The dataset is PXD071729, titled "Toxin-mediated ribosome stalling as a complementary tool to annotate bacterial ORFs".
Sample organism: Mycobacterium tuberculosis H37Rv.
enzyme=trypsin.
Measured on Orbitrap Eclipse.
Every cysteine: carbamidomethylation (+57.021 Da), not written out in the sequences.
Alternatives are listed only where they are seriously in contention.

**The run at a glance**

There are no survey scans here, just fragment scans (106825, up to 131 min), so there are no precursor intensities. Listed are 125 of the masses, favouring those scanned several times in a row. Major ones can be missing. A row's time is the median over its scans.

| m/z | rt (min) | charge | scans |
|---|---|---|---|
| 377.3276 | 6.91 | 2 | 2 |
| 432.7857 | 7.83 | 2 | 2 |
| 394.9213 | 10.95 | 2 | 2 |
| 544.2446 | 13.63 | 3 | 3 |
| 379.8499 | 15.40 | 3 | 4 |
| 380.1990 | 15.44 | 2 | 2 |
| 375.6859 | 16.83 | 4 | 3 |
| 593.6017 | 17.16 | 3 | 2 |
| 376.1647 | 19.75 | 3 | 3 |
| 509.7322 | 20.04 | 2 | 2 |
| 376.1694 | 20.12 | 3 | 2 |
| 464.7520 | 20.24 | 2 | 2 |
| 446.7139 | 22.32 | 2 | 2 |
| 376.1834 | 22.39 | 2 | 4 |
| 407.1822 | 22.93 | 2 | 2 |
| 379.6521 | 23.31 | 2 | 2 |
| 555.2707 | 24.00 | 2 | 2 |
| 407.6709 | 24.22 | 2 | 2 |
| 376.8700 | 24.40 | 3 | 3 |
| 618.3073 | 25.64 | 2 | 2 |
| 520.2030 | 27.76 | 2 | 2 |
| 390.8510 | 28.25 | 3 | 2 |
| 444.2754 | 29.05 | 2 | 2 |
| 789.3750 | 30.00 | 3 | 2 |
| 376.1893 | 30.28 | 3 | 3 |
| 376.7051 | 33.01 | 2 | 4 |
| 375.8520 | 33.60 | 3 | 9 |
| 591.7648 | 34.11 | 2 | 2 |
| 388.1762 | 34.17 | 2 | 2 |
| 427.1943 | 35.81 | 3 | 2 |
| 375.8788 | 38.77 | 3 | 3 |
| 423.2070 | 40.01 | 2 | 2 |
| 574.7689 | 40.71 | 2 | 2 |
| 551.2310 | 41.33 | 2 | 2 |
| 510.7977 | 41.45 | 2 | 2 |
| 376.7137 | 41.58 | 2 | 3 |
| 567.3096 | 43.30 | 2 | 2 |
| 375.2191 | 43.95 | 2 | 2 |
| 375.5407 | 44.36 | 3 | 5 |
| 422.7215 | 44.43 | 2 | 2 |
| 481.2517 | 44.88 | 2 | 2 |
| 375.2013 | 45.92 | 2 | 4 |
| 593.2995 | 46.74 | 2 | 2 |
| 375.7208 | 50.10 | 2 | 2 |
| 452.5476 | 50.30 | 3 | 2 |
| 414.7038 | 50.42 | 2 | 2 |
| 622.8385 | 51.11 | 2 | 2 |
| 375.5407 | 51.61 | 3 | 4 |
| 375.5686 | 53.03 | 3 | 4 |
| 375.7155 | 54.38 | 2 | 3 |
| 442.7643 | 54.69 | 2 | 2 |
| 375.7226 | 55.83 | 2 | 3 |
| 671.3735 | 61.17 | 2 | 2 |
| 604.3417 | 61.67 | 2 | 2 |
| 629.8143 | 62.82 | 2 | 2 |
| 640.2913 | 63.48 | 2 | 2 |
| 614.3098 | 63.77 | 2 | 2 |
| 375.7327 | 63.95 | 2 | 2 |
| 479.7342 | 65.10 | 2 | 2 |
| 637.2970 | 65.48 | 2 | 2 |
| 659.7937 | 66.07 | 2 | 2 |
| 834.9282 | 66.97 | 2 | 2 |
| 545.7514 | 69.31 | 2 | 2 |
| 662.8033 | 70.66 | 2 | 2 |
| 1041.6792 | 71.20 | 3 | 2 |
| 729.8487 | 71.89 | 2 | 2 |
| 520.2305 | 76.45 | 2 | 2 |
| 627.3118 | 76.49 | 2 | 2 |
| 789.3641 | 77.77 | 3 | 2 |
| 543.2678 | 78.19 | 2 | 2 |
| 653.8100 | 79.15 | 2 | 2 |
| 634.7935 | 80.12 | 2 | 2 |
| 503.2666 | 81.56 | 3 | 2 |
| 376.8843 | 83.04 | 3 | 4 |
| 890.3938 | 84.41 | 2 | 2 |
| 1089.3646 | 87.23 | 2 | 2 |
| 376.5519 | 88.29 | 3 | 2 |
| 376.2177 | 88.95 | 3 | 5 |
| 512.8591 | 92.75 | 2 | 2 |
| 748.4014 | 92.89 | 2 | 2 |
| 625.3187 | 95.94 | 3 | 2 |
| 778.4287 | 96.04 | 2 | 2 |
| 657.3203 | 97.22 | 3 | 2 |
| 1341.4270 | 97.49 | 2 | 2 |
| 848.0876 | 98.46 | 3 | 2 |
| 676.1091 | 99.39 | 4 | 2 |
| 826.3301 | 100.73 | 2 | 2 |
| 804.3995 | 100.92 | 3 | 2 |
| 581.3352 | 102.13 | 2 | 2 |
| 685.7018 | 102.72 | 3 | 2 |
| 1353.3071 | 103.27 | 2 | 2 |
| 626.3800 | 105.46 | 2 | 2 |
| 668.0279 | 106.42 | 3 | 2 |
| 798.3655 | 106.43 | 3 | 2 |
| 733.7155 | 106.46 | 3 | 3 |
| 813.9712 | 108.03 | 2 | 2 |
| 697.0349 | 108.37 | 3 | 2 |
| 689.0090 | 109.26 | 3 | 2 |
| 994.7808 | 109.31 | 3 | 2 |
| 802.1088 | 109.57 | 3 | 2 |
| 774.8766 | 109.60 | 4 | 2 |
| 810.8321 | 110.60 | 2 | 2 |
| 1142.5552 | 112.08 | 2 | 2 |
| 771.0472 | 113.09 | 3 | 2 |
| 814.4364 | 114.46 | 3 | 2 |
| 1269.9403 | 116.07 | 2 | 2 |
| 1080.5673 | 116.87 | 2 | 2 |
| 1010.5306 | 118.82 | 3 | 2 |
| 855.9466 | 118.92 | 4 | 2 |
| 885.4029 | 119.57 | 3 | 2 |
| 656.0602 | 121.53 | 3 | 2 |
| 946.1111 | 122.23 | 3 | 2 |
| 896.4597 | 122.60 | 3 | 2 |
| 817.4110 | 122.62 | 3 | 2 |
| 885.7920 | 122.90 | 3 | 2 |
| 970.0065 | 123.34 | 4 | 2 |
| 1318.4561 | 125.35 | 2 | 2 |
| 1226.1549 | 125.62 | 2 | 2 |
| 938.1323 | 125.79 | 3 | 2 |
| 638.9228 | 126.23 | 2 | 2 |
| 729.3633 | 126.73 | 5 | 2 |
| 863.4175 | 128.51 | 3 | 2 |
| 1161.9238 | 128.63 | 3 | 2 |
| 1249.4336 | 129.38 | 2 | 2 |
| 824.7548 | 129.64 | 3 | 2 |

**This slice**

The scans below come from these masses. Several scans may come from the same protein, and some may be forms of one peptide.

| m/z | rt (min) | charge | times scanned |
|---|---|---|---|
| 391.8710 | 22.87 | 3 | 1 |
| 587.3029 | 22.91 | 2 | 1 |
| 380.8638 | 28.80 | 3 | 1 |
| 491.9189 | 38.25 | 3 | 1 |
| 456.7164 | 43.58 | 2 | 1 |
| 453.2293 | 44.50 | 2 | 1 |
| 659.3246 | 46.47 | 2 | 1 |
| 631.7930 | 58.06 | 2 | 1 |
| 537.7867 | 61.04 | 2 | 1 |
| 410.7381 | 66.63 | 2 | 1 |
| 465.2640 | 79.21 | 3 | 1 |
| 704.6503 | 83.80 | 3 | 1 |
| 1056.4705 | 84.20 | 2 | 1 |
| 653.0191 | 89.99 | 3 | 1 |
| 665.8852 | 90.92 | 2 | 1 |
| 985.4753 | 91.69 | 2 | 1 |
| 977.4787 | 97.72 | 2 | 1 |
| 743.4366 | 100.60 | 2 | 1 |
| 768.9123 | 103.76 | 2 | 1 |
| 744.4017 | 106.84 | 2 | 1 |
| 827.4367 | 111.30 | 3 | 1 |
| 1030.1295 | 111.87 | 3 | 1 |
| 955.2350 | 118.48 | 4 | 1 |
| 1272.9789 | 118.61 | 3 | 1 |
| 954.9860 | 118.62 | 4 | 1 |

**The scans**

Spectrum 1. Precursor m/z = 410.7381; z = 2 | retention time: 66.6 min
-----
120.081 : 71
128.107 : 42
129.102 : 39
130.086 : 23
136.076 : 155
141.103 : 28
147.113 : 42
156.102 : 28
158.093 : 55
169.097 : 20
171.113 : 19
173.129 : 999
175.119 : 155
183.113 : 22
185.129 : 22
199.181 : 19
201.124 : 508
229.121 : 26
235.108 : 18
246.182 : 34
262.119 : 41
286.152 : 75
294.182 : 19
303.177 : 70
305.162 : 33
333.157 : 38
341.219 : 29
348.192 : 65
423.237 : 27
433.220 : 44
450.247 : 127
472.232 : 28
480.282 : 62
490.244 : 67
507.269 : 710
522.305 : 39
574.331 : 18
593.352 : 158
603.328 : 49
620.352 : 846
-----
Ions assigned:
y1 175.119
y3 303.177
y4 450.247
y5 507.269
y6 620.352
b2 201.124
y1-17 158.093
y3-17 286.152
y4-17 433.220
y5-17 490.244
y6-17 603.328
b2-18 183.113
a2 173.129
int(IG) 171.113
int(GFG) 262.119
int(GFGA) 333.157
imm. F 120.081
Ranking:
* SIIGFGAR (prob. 99%)

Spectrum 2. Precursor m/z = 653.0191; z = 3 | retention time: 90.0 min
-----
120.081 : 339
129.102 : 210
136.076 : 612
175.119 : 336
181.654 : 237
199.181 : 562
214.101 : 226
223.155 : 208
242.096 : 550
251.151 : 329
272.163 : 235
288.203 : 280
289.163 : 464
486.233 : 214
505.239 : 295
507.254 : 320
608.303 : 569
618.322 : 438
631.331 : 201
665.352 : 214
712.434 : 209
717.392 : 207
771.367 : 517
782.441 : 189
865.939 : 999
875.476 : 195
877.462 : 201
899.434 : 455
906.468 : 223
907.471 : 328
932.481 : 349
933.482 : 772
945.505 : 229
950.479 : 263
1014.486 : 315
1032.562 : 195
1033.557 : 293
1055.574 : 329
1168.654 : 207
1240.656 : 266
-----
Ions assigned:
y1 175.119
y2 289.163
y4 505.239
y5 618.322
y6 717.392
y15(2+) 865.939
b11 1240.656
a2 199.181
Ranking:
* LISQRPTLSEDVLTDNR (prob. 90%)
Looks chimeric with: VKDLPSAAYLQYTSGSTR [z=3] - y5 507.254, y6 608.303, y7 771.367, b8 782.441, b9 945.505

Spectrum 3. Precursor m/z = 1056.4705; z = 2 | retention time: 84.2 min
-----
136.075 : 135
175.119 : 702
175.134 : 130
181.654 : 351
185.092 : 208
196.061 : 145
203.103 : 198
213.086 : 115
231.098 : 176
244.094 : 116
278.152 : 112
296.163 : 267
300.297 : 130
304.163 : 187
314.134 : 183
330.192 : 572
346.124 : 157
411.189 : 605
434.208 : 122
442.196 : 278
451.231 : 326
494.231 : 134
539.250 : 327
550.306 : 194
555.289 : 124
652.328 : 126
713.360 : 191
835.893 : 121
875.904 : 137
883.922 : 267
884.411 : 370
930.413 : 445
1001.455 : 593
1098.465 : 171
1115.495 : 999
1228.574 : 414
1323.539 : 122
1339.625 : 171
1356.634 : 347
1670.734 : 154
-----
Ions assigned:
y1 175.119
y2 304.163
y3 451.231
y4 550.306
y5 713.360
y7 930.413
y8 1001.455
y9 1115.495
y10 1228.574
y11 1356.634
y15(2+) 883.922
b2 231.098
b3 346.124
y3-17 434.208
y9-17 1098.465
y11-17 1339.625
b2-18 213.086
a2 203.103
int(DQ) 244.094
int(PPT-18) 278.152
int(PPT) 296.163
int(PTD) 314.134
int(DPPT) 411.189
int(PTDQ) 442.196
int(YVFE) 539.250
int(PPTDQI) 652.328
imm. Y 136.075
Ranking:
* TEDPPTDQINAGCYVFER (prob. 99%)

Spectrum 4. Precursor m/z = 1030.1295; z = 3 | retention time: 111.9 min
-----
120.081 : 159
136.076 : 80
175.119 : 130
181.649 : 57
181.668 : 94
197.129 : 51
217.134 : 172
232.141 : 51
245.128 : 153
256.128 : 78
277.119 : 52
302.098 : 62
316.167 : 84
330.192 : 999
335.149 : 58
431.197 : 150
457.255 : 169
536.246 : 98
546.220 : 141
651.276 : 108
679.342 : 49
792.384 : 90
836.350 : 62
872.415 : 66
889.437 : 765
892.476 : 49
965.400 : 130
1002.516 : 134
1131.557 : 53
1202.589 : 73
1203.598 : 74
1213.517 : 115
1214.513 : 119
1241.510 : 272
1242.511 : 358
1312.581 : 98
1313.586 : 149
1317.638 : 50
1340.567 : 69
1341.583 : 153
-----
Ions assigned:
y1 175.119
y2 335.149
y6 792.384
y7 889.437
y8 1002.516
y9 1131.557
y10 1202.589
y11 1317.638
b4 536.246
b7 836.350
b8 965.400
b10 1241.510
b11 1340.567
y7-17 872.415
a10 1213.517
a11 1312.581
int(PGT) 256.128
int(ADD) 302.098
int(PFA) 316.167
int(PFADD) 546.220
imm. F 120.081
imm. Y 136.076
y10 13C 1203.598
a10 13C 1214.513
b10 13C 1242.511
a11 13C 1313.586
Ranking:
* YRTDNGEEFEVPFADDAEIPGTWLCR at M+1 (prob. 65%)
* other (prob. 35%)

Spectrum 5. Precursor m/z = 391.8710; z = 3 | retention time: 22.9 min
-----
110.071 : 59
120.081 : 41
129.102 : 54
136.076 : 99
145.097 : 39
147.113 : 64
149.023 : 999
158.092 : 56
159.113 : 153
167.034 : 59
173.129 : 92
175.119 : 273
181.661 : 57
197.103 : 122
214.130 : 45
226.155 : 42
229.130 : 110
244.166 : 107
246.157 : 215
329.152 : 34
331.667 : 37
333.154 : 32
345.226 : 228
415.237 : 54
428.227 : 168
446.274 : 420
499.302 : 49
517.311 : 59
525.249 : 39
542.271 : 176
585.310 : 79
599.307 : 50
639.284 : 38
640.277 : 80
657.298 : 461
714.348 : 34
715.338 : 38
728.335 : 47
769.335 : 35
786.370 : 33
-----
Ions assigned:
y1 175.119
y2 246.157
y3 345.226
y4 446.274
y5 517.311
b2 214.130
b4 428.227
b5 542.271
b6 657.298
b6(2+) 329.152
b7 728.335
y1-17 158.092
y2-17 229.130
y5-18 499.302
b2-17 197.103
b5-17 525.249
b6-18 639.284
b6-17 640.277
Ranking:
* GRVDNDATVAR (prob. 99%)

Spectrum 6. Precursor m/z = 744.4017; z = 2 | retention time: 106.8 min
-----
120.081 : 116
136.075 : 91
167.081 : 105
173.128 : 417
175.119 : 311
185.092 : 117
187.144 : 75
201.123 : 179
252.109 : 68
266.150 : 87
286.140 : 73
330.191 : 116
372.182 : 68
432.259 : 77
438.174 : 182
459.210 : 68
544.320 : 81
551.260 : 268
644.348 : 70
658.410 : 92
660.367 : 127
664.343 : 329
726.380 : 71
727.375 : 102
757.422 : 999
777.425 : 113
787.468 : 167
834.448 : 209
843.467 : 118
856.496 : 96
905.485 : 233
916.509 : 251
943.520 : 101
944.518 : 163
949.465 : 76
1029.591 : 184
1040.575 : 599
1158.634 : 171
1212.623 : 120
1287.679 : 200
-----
Ions assigned:
y1 175.119
y3 432.259
y6 787.468
y7 916.509
y8 1029.591
y9 1158.634
y10 1287.679
y10(2+) 644.348
b2 201.123
b4 459.210
a2 173.128
Ranking:
* SIEELEELLKER (prob. 99%)
Looks chimeric with: NHDAILLGAIGDPSVPSGVLER [z=3] - b2 252.109, b4 438.174, b5 551.260, y6 660.367, b6 664.343, y7 757.422, b7 777.425, b8 834.448, b9 905.485, y9 943.520, y10 1040.575, y12 1212.623

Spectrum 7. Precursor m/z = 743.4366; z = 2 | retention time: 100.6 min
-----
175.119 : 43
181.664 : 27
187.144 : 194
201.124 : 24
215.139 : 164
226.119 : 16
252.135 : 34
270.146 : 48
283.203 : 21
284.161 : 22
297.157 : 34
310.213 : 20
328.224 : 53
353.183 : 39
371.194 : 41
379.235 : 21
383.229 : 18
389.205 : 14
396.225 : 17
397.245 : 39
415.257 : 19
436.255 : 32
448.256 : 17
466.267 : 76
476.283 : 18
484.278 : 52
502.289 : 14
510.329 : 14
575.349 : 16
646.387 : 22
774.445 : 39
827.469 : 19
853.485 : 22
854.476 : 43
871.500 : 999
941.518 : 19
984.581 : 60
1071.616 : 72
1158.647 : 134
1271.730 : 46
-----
Ions assigned:
y1 175.119
y4 476.283
y5 575.349
y6 646.387
y8 774.445
y9 871.500
y9(2+) 436.255
y10 984.581
y11 1071.616
y12 1158.647
y13 1271.730
b2 215.139
b3 328.224
b4 415.257
b5 502.289
y9-18 853.485
y9-17 854.476
b3-18 310.213
b4-18 397.245
b5-18 484.278
a2 187.144
int(LS) 201.124
int(PGA) 226.119
int(PGAA) 297.157
int(PGAAV) 396.225
Ranking:
* TLLSSIPGAAVTSIR (prob. 99%)

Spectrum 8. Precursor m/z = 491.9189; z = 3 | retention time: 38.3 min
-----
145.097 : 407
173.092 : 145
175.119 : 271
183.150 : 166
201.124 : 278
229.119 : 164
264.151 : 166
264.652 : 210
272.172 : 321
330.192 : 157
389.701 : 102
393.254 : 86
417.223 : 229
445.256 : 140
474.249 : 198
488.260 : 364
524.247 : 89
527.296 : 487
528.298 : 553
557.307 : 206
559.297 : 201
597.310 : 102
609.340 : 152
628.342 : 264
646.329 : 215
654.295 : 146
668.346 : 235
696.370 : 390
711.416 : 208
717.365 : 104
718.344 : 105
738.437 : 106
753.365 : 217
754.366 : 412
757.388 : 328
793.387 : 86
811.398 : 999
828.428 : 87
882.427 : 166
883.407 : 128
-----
Ions assigned:
y1 175.119
y4 417.223
y5 488.260
y6 559.297
y7 646.329
y8 717.365
b5 557.307
b6 628.342
b7 757.388
b8 828.428
b8-17 811.398
Ranking:
* RDLTAAEASAAANGR (prob. 99%)

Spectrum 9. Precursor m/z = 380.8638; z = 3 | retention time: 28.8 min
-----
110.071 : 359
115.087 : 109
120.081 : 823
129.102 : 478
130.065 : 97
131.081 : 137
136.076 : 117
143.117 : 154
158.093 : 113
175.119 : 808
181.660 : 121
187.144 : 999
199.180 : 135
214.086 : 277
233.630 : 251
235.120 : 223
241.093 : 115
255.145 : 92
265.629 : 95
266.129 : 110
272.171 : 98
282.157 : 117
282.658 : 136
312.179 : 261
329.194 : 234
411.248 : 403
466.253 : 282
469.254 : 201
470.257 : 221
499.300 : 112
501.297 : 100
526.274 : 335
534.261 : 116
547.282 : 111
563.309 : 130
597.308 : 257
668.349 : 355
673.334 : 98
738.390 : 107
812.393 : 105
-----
Ions assigned:
y1 175.119
y2 312.179
y3 411.248
y4 526.274
y5 597.308
y6 668.349
y8 812.393
y1-17 158.093
a2 187.144
imm. H 110.071
Ranking:
* TLNGSAADVHR (prob. 99%)

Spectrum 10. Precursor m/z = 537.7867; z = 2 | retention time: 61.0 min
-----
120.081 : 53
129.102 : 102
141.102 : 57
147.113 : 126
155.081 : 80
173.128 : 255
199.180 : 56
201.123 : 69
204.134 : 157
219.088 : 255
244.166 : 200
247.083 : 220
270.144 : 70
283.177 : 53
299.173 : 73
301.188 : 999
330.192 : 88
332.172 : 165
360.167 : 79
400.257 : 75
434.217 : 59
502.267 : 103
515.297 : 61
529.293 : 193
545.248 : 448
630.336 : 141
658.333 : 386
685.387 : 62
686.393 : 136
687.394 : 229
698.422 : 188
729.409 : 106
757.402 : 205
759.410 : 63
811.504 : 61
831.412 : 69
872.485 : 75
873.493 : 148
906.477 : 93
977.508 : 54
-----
Ions assigned:
y1 147.113
y2 244.166
y7 759.410
y8 906.477
y9(2+) 502.267
b8 831.412
y1-18 129.102
a2 141.102
imm. F 120.081
Ranking:
* APFGTM(+15.99)PLPK (prob. 90%)

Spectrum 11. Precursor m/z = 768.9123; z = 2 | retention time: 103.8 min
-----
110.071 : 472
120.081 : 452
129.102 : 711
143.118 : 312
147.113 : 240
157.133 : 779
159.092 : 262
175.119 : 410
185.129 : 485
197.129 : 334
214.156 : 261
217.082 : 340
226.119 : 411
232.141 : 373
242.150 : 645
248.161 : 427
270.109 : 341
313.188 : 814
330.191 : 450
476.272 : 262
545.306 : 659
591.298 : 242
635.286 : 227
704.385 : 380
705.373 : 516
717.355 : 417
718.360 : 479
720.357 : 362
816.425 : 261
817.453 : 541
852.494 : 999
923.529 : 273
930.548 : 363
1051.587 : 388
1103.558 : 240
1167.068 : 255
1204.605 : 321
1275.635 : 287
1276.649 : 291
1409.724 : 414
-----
Ions assigned:
y1 147.113
y2 248.161
y4 476.272
y5 591.298
y6 704.385
y8 930.548
b2 217.082
b6 720.357
y1-18 129.102
imm. F 120.081
Ranking:
* TDFDKLILDVETK (prob. 99%)
Looks chimeric with: AIQLAGLAPGDIDHVNAHATGTQVGDLAEGR [z=4] - y1 175.119, b2 185.129, y2 232.141, b3 313.188, y5 545.306, y7 717.355, y8 816.425

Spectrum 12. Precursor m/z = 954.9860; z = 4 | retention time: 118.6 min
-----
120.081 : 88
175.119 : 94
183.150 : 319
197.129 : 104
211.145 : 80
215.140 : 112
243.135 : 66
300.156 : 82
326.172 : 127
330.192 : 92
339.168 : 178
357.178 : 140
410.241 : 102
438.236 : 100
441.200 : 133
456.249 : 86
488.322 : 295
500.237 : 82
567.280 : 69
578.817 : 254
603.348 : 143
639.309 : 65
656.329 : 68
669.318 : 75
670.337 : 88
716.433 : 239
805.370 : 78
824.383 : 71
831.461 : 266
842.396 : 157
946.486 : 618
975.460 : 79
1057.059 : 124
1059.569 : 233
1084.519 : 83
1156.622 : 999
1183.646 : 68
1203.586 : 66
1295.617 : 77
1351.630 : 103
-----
Ions assigned:
y1 175.119
y4 488.322
y5 603.348
y6 716.433
y7 831.461
y8 946.486
y9 1059.569
y10 1156.622
y10(2+) 578.817
b2 243.135
b3 357.178
b4 456.249
b6 656.329
b8 842.396
b10 1084.519
b3-18 339.168
b4-18 438.236
b5-18 567.280
b6-17 639.309
b8-18 824.383
a2 215.140
int(LP-28) 183.150
int(LP) 211.145
int(VEA) 300.156
int(PID) 326.172
int(PIDD) 441.200
imm. F 120.081
Ranking:
* ELNVEAEGIEIGPSPAEADHIASFALPIDDLDLTVR (prob. 90%)

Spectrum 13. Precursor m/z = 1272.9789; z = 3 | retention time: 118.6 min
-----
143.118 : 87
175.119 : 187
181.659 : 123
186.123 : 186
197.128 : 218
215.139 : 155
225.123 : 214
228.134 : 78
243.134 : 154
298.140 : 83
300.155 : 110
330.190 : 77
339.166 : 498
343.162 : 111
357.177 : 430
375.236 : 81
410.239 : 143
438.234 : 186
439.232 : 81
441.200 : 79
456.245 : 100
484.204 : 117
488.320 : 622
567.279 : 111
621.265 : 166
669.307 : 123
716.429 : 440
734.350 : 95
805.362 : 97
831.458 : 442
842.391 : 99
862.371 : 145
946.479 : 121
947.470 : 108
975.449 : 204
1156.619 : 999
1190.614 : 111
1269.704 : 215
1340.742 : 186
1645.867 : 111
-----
The same neutral mass as scan 12, in a different charge state and at about the same time. The peaks in common include that scan's b4, b8, y1, y4, y6, y7, y8 and y10.
Ions assigned:
y1 175.119
y3 375.236
y4 488.320
y6 716.429
y7 831.458
y8 946.479
y10 1156.619
y11 1269.704
y12 1340.742
y15 1645.867
b2 243.134
b3 357.177
b4 456.245
b8 842.391
b2-18 225.123
b3-18 339.166
b4-18 438.234
b5-18 567.279
a2 215.139
int(LN) 228.134
int(PAE) 298.140
int(VEA) 300.155
int(NVE) 343.162
int(PIDD) 441.200
int(PAEAD) 484.204
int(PAEADH) 621.265
int(PIDDLD) 669.307
Ranking:
* ELNVEAEGIEIGPSPAEADHIASFALPIDDLDLTVR (prob. 90%)

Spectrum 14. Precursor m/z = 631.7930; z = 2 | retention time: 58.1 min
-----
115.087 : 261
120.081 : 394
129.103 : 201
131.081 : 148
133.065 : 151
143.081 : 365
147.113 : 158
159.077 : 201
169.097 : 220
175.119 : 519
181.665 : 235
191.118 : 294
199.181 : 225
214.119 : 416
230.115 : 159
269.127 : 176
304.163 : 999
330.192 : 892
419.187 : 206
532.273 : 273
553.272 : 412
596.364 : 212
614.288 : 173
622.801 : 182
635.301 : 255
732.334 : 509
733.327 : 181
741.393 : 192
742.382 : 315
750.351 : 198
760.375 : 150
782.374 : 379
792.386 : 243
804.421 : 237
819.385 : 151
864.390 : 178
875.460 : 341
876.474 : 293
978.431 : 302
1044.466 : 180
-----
Ions assigned:
y1 175.119
y2 304.163
y3 419.187
y4 532.273
y5 750.351
y6 864.390
y7 978.431
b2 143.081
b3 214.119
y5-18 732.334
y5-17 733.327
a2 115.087
Ranking:
* AAAANNW(+31.99)IDER (prob. 90%)

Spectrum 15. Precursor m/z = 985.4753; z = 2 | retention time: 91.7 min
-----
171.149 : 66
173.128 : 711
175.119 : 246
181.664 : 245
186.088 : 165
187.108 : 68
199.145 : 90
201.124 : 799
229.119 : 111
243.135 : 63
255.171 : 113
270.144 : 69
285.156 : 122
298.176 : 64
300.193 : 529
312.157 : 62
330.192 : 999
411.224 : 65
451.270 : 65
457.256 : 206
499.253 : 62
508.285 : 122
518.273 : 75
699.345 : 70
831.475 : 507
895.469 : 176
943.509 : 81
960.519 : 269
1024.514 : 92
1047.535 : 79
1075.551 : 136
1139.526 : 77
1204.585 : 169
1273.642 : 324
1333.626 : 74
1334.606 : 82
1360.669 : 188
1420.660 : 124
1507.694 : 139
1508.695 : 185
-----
Ions assigned:
y1 175.119
y3 451.270
y5 699.345
y7 895.469
y8 1024.514
y9 1139.526
b2 201.124
b3 300.193
y7-64 831.475
y8-64 960.519
y10-64 1204.585
y11-64 1333.626
y12-64 1420.660
y13-64 1507.694
a2 173.128
int(PVT) 298.176
y13-64 13C 1508.695
Ranking:
* SLVVSSEEDEPVTM(+15.99)YLR (prob. 99%)

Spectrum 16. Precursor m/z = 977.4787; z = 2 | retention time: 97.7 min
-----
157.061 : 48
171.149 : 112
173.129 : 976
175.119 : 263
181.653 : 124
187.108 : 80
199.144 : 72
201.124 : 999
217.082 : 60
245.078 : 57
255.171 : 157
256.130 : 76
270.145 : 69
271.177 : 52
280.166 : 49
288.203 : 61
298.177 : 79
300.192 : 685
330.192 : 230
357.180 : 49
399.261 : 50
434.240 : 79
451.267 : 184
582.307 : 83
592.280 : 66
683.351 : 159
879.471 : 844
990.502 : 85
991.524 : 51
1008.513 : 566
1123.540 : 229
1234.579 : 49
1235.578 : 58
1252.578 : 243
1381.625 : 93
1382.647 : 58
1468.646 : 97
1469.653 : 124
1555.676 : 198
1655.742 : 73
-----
Relative to scan 15, this peptide measures about 15.99 Da lighter. Recurring here: scan 15's b2, b3, y1 and y3. Shifted by that mass: scan 15's y5 to 683.351, y7 to 879.471, y8 to 1008.513, y9 to 1123.540.
Ions assigned:
y1 175.119
y2 288.203
y3 451.267
y4 582.307
y5 683.351
y7 879.471
y8 1008.513
y9 1123.540
y10 1252.578
y11 1381.625
y12 1468.646
y13 1555.676
b2 201.124
b3 300.192
b4 399.261
y2-17 271.177
y3-17 434.240
y8-18 990.502
y10-18 1234.579
y10-17 1235.578
a2 173.129
int(VV-28) 171.149
int(VS) 187.108
int(VV) 199.144
int(SE) 217.082
int(ED) 245.078
int(PVT-18) 280.166
int(PVT) 298.177
int(PVTMY) 592.280
y12 13C 1469.653
Ranking:
* SLVVSSEEDEPVTMYLR (prob. 99%)

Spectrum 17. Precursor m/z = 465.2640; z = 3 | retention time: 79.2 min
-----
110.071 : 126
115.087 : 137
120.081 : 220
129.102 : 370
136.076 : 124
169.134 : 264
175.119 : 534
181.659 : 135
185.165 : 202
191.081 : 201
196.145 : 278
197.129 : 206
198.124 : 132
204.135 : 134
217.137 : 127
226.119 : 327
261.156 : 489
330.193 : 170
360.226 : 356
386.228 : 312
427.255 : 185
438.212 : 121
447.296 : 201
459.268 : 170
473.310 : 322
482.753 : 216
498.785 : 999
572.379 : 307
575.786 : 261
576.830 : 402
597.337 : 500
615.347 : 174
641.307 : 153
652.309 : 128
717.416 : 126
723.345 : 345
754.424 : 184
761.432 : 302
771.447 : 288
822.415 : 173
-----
Ions assigned:
y2 204.135
y3 261.156
y4 360.226
y5 473.310
y6 572.379
b4 438.212
b6 652.309
b7 723.345
b8 822.415
y1-18 129.102
precursor-18(3+) 459.268
imm. H 110.071
Ranking:
* ATHQVDAVVLVGGK (prob. 99%)

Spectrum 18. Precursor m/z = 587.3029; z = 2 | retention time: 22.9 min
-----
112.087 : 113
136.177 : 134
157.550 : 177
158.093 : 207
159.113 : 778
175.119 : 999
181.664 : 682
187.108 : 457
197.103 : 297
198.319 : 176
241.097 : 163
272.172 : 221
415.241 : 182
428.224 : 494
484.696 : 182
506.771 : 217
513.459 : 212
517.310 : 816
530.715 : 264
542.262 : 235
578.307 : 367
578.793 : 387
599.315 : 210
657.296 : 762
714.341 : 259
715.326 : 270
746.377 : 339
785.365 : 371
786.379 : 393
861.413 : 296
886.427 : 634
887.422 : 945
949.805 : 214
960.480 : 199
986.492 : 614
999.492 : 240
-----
The same neutral mass as scan 5, at another charge and at about the same time. Recurring here: scan 5's b4, b5, b6, y1 and y5.
Ions assigned:
y1 175.119
y5 517.310
y7 746.377
y8 861.413
y9 960.480
b4 428.224
b5 542.262
b6 657.296
b10 999.492
y1-17 158.093
b2-17 197.103
precursor-18(2+) 578.307
precursor-17(2+) 578.793
imm. R-17 112.087
Ranking:
* GRVDNDATVAR (prob. 99%)

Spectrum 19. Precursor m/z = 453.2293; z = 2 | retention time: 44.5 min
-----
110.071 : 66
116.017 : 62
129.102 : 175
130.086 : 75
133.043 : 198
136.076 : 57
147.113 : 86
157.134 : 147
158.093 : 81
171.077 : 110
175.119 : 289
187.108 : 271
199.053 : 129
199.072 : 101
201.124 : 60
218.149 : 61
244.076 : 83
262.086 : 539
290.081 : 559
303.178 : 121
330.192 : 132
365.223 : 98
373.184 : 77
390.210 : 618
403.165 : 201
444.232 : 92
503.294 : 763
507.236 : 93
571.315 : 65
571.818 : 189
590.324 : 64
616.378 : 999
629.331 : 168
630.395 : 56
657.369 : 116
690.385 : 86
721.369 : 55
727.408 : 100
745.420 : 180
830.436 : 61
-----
Ions assigned:
y1 175.119
y3 303.178
y4 390.210
y5 503.294
y6 616.378
y7 745.420
b2 290.081
b3 403.165
y1-17 158.093
y4-17 373.184
y7-18 727.408
a1 133.043
a2 262.086
int(LS) 201.124
Ranking:
* CELLSGAR (prob. 99%)

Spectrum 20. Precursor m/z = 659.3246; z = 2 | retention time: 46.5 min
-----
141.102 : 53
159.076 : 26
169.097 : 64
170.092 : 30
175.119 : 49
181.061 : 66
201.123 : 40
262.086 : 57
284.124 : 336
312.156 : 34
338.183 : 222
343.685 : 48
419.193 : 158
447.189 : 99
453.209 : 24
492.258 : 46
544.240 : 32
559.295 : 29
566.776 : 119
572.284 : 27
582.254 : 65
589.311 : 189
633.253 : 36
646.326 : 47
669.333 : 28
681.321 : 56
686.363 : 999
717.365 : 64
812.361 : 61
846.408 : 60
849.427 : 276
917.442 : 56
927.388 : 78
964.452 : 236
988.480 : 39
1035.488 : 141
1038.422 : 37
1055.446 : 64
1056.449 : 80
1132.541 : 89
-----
Compared with scan 8, the neutral mass is about 156.10 Da lighter. Recurring here: scan 8's y1, y6, y7 and y8.
Ions assigned:
y1 175.119
y6 559.295
y7 646.326
y8 717.365
y9 846.408
y10 917.442
y11 988.480
b3-18 312.156
a2 201.123
Ranking:
* DLTAAEASAAANGR (prob. 90%)
Looks chimeric with: GEPADYPPPGYR [z=2] - b3 284.124, y2 338.183, y4 492.258, y5 589.311, b6 633.253, y6 686.363, y7 849.427, y8 964.452, y9 1035.488, y10 1132.541

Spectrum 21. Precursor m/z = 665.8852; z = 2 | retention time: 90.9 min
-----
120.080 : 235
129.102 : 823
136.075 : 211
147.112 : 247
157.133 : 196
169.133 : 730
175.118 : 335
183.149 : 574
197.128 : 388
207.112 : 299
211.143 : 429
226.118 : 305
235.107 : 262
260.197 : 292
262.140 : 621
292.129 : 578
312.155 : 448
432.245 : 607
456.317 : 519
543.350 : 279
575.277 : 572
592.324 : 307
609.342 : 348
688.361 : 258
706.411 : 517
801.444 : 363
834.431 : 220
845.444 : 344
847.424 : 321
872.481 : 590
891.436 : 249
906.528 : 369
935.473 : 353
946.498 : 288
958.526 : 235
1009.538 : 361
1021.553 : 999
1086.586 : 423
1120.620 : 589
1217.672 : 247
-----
Ions assigned:
y1 147.112
y2 260.197
y4 456.317
y5 543.350
y6 706.411
y8 906.528
y9 1021.553
y10 1120.620
y11 1217.672
y11(2+) 609.342
b2 211.143
y1-18 129.102
a2 183.149
int(PVD) 312.155
imm. Y 136.075
Ranking:
* IPVDSIYSPVLK (prob. 99%)
Looks chimeric with: SKAEAGDTDIHALLPESSR [z=3] - y1 175.118, y5 575.277, y6 688.361, y7 801.444, y8 872.481, y9 1009.538

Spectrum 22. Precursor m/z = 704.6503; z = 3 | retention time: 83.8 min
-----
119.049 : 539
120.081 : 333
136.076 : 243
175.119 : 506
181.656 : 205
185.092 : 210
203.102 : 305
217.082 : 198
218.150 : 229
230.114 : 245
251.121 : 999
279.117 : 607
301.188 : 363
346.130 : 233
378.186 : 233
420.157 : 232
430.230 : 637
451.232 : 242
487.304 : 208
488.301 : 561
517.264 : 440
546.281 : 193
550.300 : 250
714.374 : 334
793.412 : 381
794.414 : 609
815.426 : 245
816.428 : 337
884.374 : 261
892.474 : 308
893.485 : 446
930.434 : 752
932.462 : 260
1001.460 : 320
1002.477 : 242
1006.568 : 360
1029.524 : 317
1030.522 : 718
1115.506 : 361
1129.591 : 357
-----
The same neutral mass as scan 3, in a different charge state and at about the same time. Recurring here: that scan's b3, y1, y3, y4, y7, y8 and y9.
Ions assigned:
y1 175.119
y3 451.232
y4 550.300
y7 930.434
y8 1001.460
y9 1115.506
b3 346.130
b8 884.374
a2 203.102
imm. F 120.081
imm. Y 136.076
Ranking:
* TEDPPTDQINAGCYVFER (prob. 90%)

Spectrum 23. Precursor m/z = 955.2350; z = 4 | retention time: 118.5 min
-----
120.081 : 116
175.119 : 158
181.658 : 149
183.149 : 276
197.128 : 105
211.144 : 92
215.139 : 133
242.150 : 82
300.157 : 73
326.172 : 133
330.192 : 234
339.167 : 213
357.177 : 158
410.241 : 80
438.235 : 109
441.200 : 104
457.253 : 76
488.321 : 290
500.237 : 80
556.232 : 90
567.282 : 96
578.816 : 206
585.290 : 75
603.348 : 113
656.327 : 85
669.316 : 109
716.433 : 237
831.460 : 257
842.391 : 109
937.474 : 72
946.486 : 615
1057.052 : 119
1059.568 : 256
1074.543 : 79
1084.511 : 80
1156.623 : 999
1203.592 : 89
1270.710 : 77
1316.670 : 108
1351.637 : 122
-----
Ions assigned:
y1 175.119
y4 488.321
y5 603.348
y6 716.433
y7 831.460
y8 946.486
y9 1059.568
y10 1156.623
y10(2+) 578.816
b3 357.177
b5 585.290
b6 656.327
b8 842.391
b10 1084.511
b3-18 339.167
b4-18 438.235
b5-18 567.282
a2 215.139
int(LP-28) 183.149
int(LP) 211.144
int(VEA) 300.157
int(PID) 326.172
int(PIDD) 441.200
int(PIDDLD) 669.316
imm. F 120.081
Ranking:
* ELNVEAEGIEIGPSPAEADHIASFALPIDDLDLTVR at M+1 (prob. 90%)

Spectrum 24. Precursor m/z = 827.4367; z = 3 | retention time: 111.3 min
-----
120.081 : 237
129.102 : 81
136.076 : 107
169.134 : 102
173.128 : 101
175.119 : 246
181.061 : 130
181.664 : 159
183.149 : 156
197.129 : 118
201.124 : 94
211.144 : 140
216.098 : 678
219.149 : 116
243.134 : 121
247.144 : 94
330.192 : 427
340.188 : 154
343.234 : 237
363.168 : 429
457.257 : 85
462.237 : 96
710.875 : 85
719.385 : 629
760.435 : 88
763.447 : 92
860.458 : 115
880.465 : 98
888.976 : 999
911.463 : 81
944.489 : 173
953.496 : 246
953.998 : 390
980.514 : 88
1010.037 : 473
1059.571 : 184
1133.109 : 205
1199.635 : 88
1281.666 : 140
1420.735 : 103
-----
Ions assigned:
y1 175.119
y13(2+) 719.385
y16(2+) 888.976
y17(2+) 953.496
y18(2+) 1010.037
y19(2+) 1059.571
y20(2+) 1133.109
b2 216.098
b3 363.168
b4 462.237
y13-17 1420.735
y13-17(2+) 710.875
y16-17(2+) 880.465
y17-18(2+) 944.489
int(SL-28) 173.128
int(PL-28) 183.149
int(SL) 201.124
int(PL) 211.144
int(FV-28) 219.149
int(IE) 243.134
int(FV) 247.144
int(IEP) 340.188
imm. F 120.081
imm. Y 136.076
y17(2+) 13C 953.998
Ranking:
* SQFVIEPLEPGFGYTLGNSLRR (prob. 90%)

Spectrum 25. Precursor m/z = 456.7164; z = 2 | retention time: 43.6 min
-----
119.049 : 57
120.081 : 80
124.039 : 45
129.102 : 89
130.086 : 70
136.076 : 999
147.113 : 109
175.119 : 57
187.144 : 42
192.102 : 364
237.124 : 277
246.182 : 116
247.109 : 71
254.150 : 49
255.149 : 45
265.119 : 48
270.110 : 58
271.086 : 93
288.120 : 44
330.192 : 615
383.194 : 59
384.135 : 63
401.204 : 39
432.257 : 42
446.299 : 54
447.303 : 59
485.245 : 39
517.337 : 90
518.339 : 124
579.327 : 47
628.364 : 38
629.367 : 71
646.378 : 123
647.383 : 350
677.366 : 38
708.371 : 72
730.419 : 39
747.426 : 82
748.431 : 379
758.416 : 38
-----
Ions assigned:
y1 175.119
y4 432.257
y5 579.327
y6 708.371
b3-64 270.110
imm. F 120.081
Ranking:
* GM(+15.99)EFTVGR (prob. 90%)
Looks chimeric with: YTEASLVK [z=2] - y1 147.113, y2 246.182, b2 265.119, y4 446.299, y5 517.337, y6 646.378, y7 747.426

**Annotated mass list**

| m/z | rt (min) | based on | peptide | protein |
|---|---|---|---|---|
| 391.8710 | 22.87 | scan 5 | GRVDNDATVAR | hemB |
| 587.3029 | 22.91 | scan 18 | GRVDNDATVAR | hemB |
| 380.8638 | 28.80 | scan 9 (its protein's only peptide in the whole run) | TLNGSAADVHR | mutT2 (rests on one peptide) |
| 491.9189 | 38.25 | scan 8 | RDLTAAEASAAANGR | truB |
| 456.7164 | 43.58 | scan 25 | GM(+15.99)EFTVGR | Rv2688c (or a close relative) |
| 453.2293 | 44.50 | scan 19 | CELLSGAR | manB |
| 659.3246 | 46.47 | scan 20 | DLTAAEASAAANGR | truB |
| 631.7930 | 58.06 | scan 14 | AAAANNW(+31.99)IDER | hemB |
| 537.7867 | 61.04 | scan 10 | APFGTM(+15.99)PLPK | Uncharacterized protein (O06300) |
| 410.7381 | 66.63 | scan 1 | SIIGFGAR | manB |
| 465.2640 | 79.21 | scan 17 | ATHQVDAVVLVGGK | manB |
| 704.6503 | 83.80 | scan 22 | TEDPPTDQINAGCYVFER | manB |
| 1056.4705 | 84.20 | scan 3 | TEDPPTDQINAGCYVFER | manB |
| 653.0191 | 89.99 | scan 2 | LISQRPTLSEDVLTDNR | rpoA |
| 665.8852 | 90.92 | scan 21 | IPVDSIYSPVLK | rpoA |
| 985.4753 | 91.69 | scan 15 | SLVVSSEEDEPVTM(+15.99)YLR | rpoA |
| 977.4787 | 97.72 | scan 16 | SLVVSSEEDEPVTMYLR | rpoA |
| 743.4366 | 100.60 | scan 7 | TLLSSIPGAAVTSIR | rpoA |
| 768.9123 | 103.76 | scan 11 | TDFDKLILDVETK | rpoA |
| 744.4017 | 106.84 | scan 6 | SIEELEELLKER | rbpA |
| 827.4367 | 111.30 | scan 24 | SQFVIEPLEPGFGYTLGNSLRR | rpoA |
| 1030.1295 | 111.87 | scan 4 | YRTDNGEEFEVPFADDAEIPGTWLCR at M+1 (uncertain) | rbpA, if the peptide is right |
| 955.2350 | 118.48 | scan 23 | ELNVEAEGIEIGPSPAEADHIASFALPIDDLDLTVR at M+1 | rpoA |
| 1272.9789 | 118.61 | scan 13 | ELNVEAEGIEIGPSPAEADHIASFALPIDDLDLTVR | rpoA |
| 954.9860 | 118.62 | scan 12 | ELNVEAEGIEIGPSPAEADHIASFALPIDDLDLTVR | rpoA |

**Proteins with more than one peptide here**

- Scans 1, 3, 17, 19 and 22: 4 peptides of Mannose-1-phosphate guanylyltransferase (manB, L7N6A5). These scans cover residues 2-15, 164-181, 305-312 and 334-341 of its 359 residues.
- Scans 2, 7, 11, 12, 13, 15, 16, 21, 23 and 24: 7 peptides of DNA-directed RNA polymerase subunit alpha (rpoA, P9WGZ1). These scans cover residues 2-55, 82-98, 162-173, 187-199 and 224-259 of its 347 residues.
- Scans 5, 14 and 18: 2 peptides of Delta-aminolevulinic acid dehydratase (hemB, P9WMP5). These scans cover residues 143-153 and 288-298 of its 329 residues.
- Scans 8 and 20: 2 peptides of tRNA pseudouridine synthase B (truB, P9WHP7). These scans cover residues 239-253 of its 298 residues.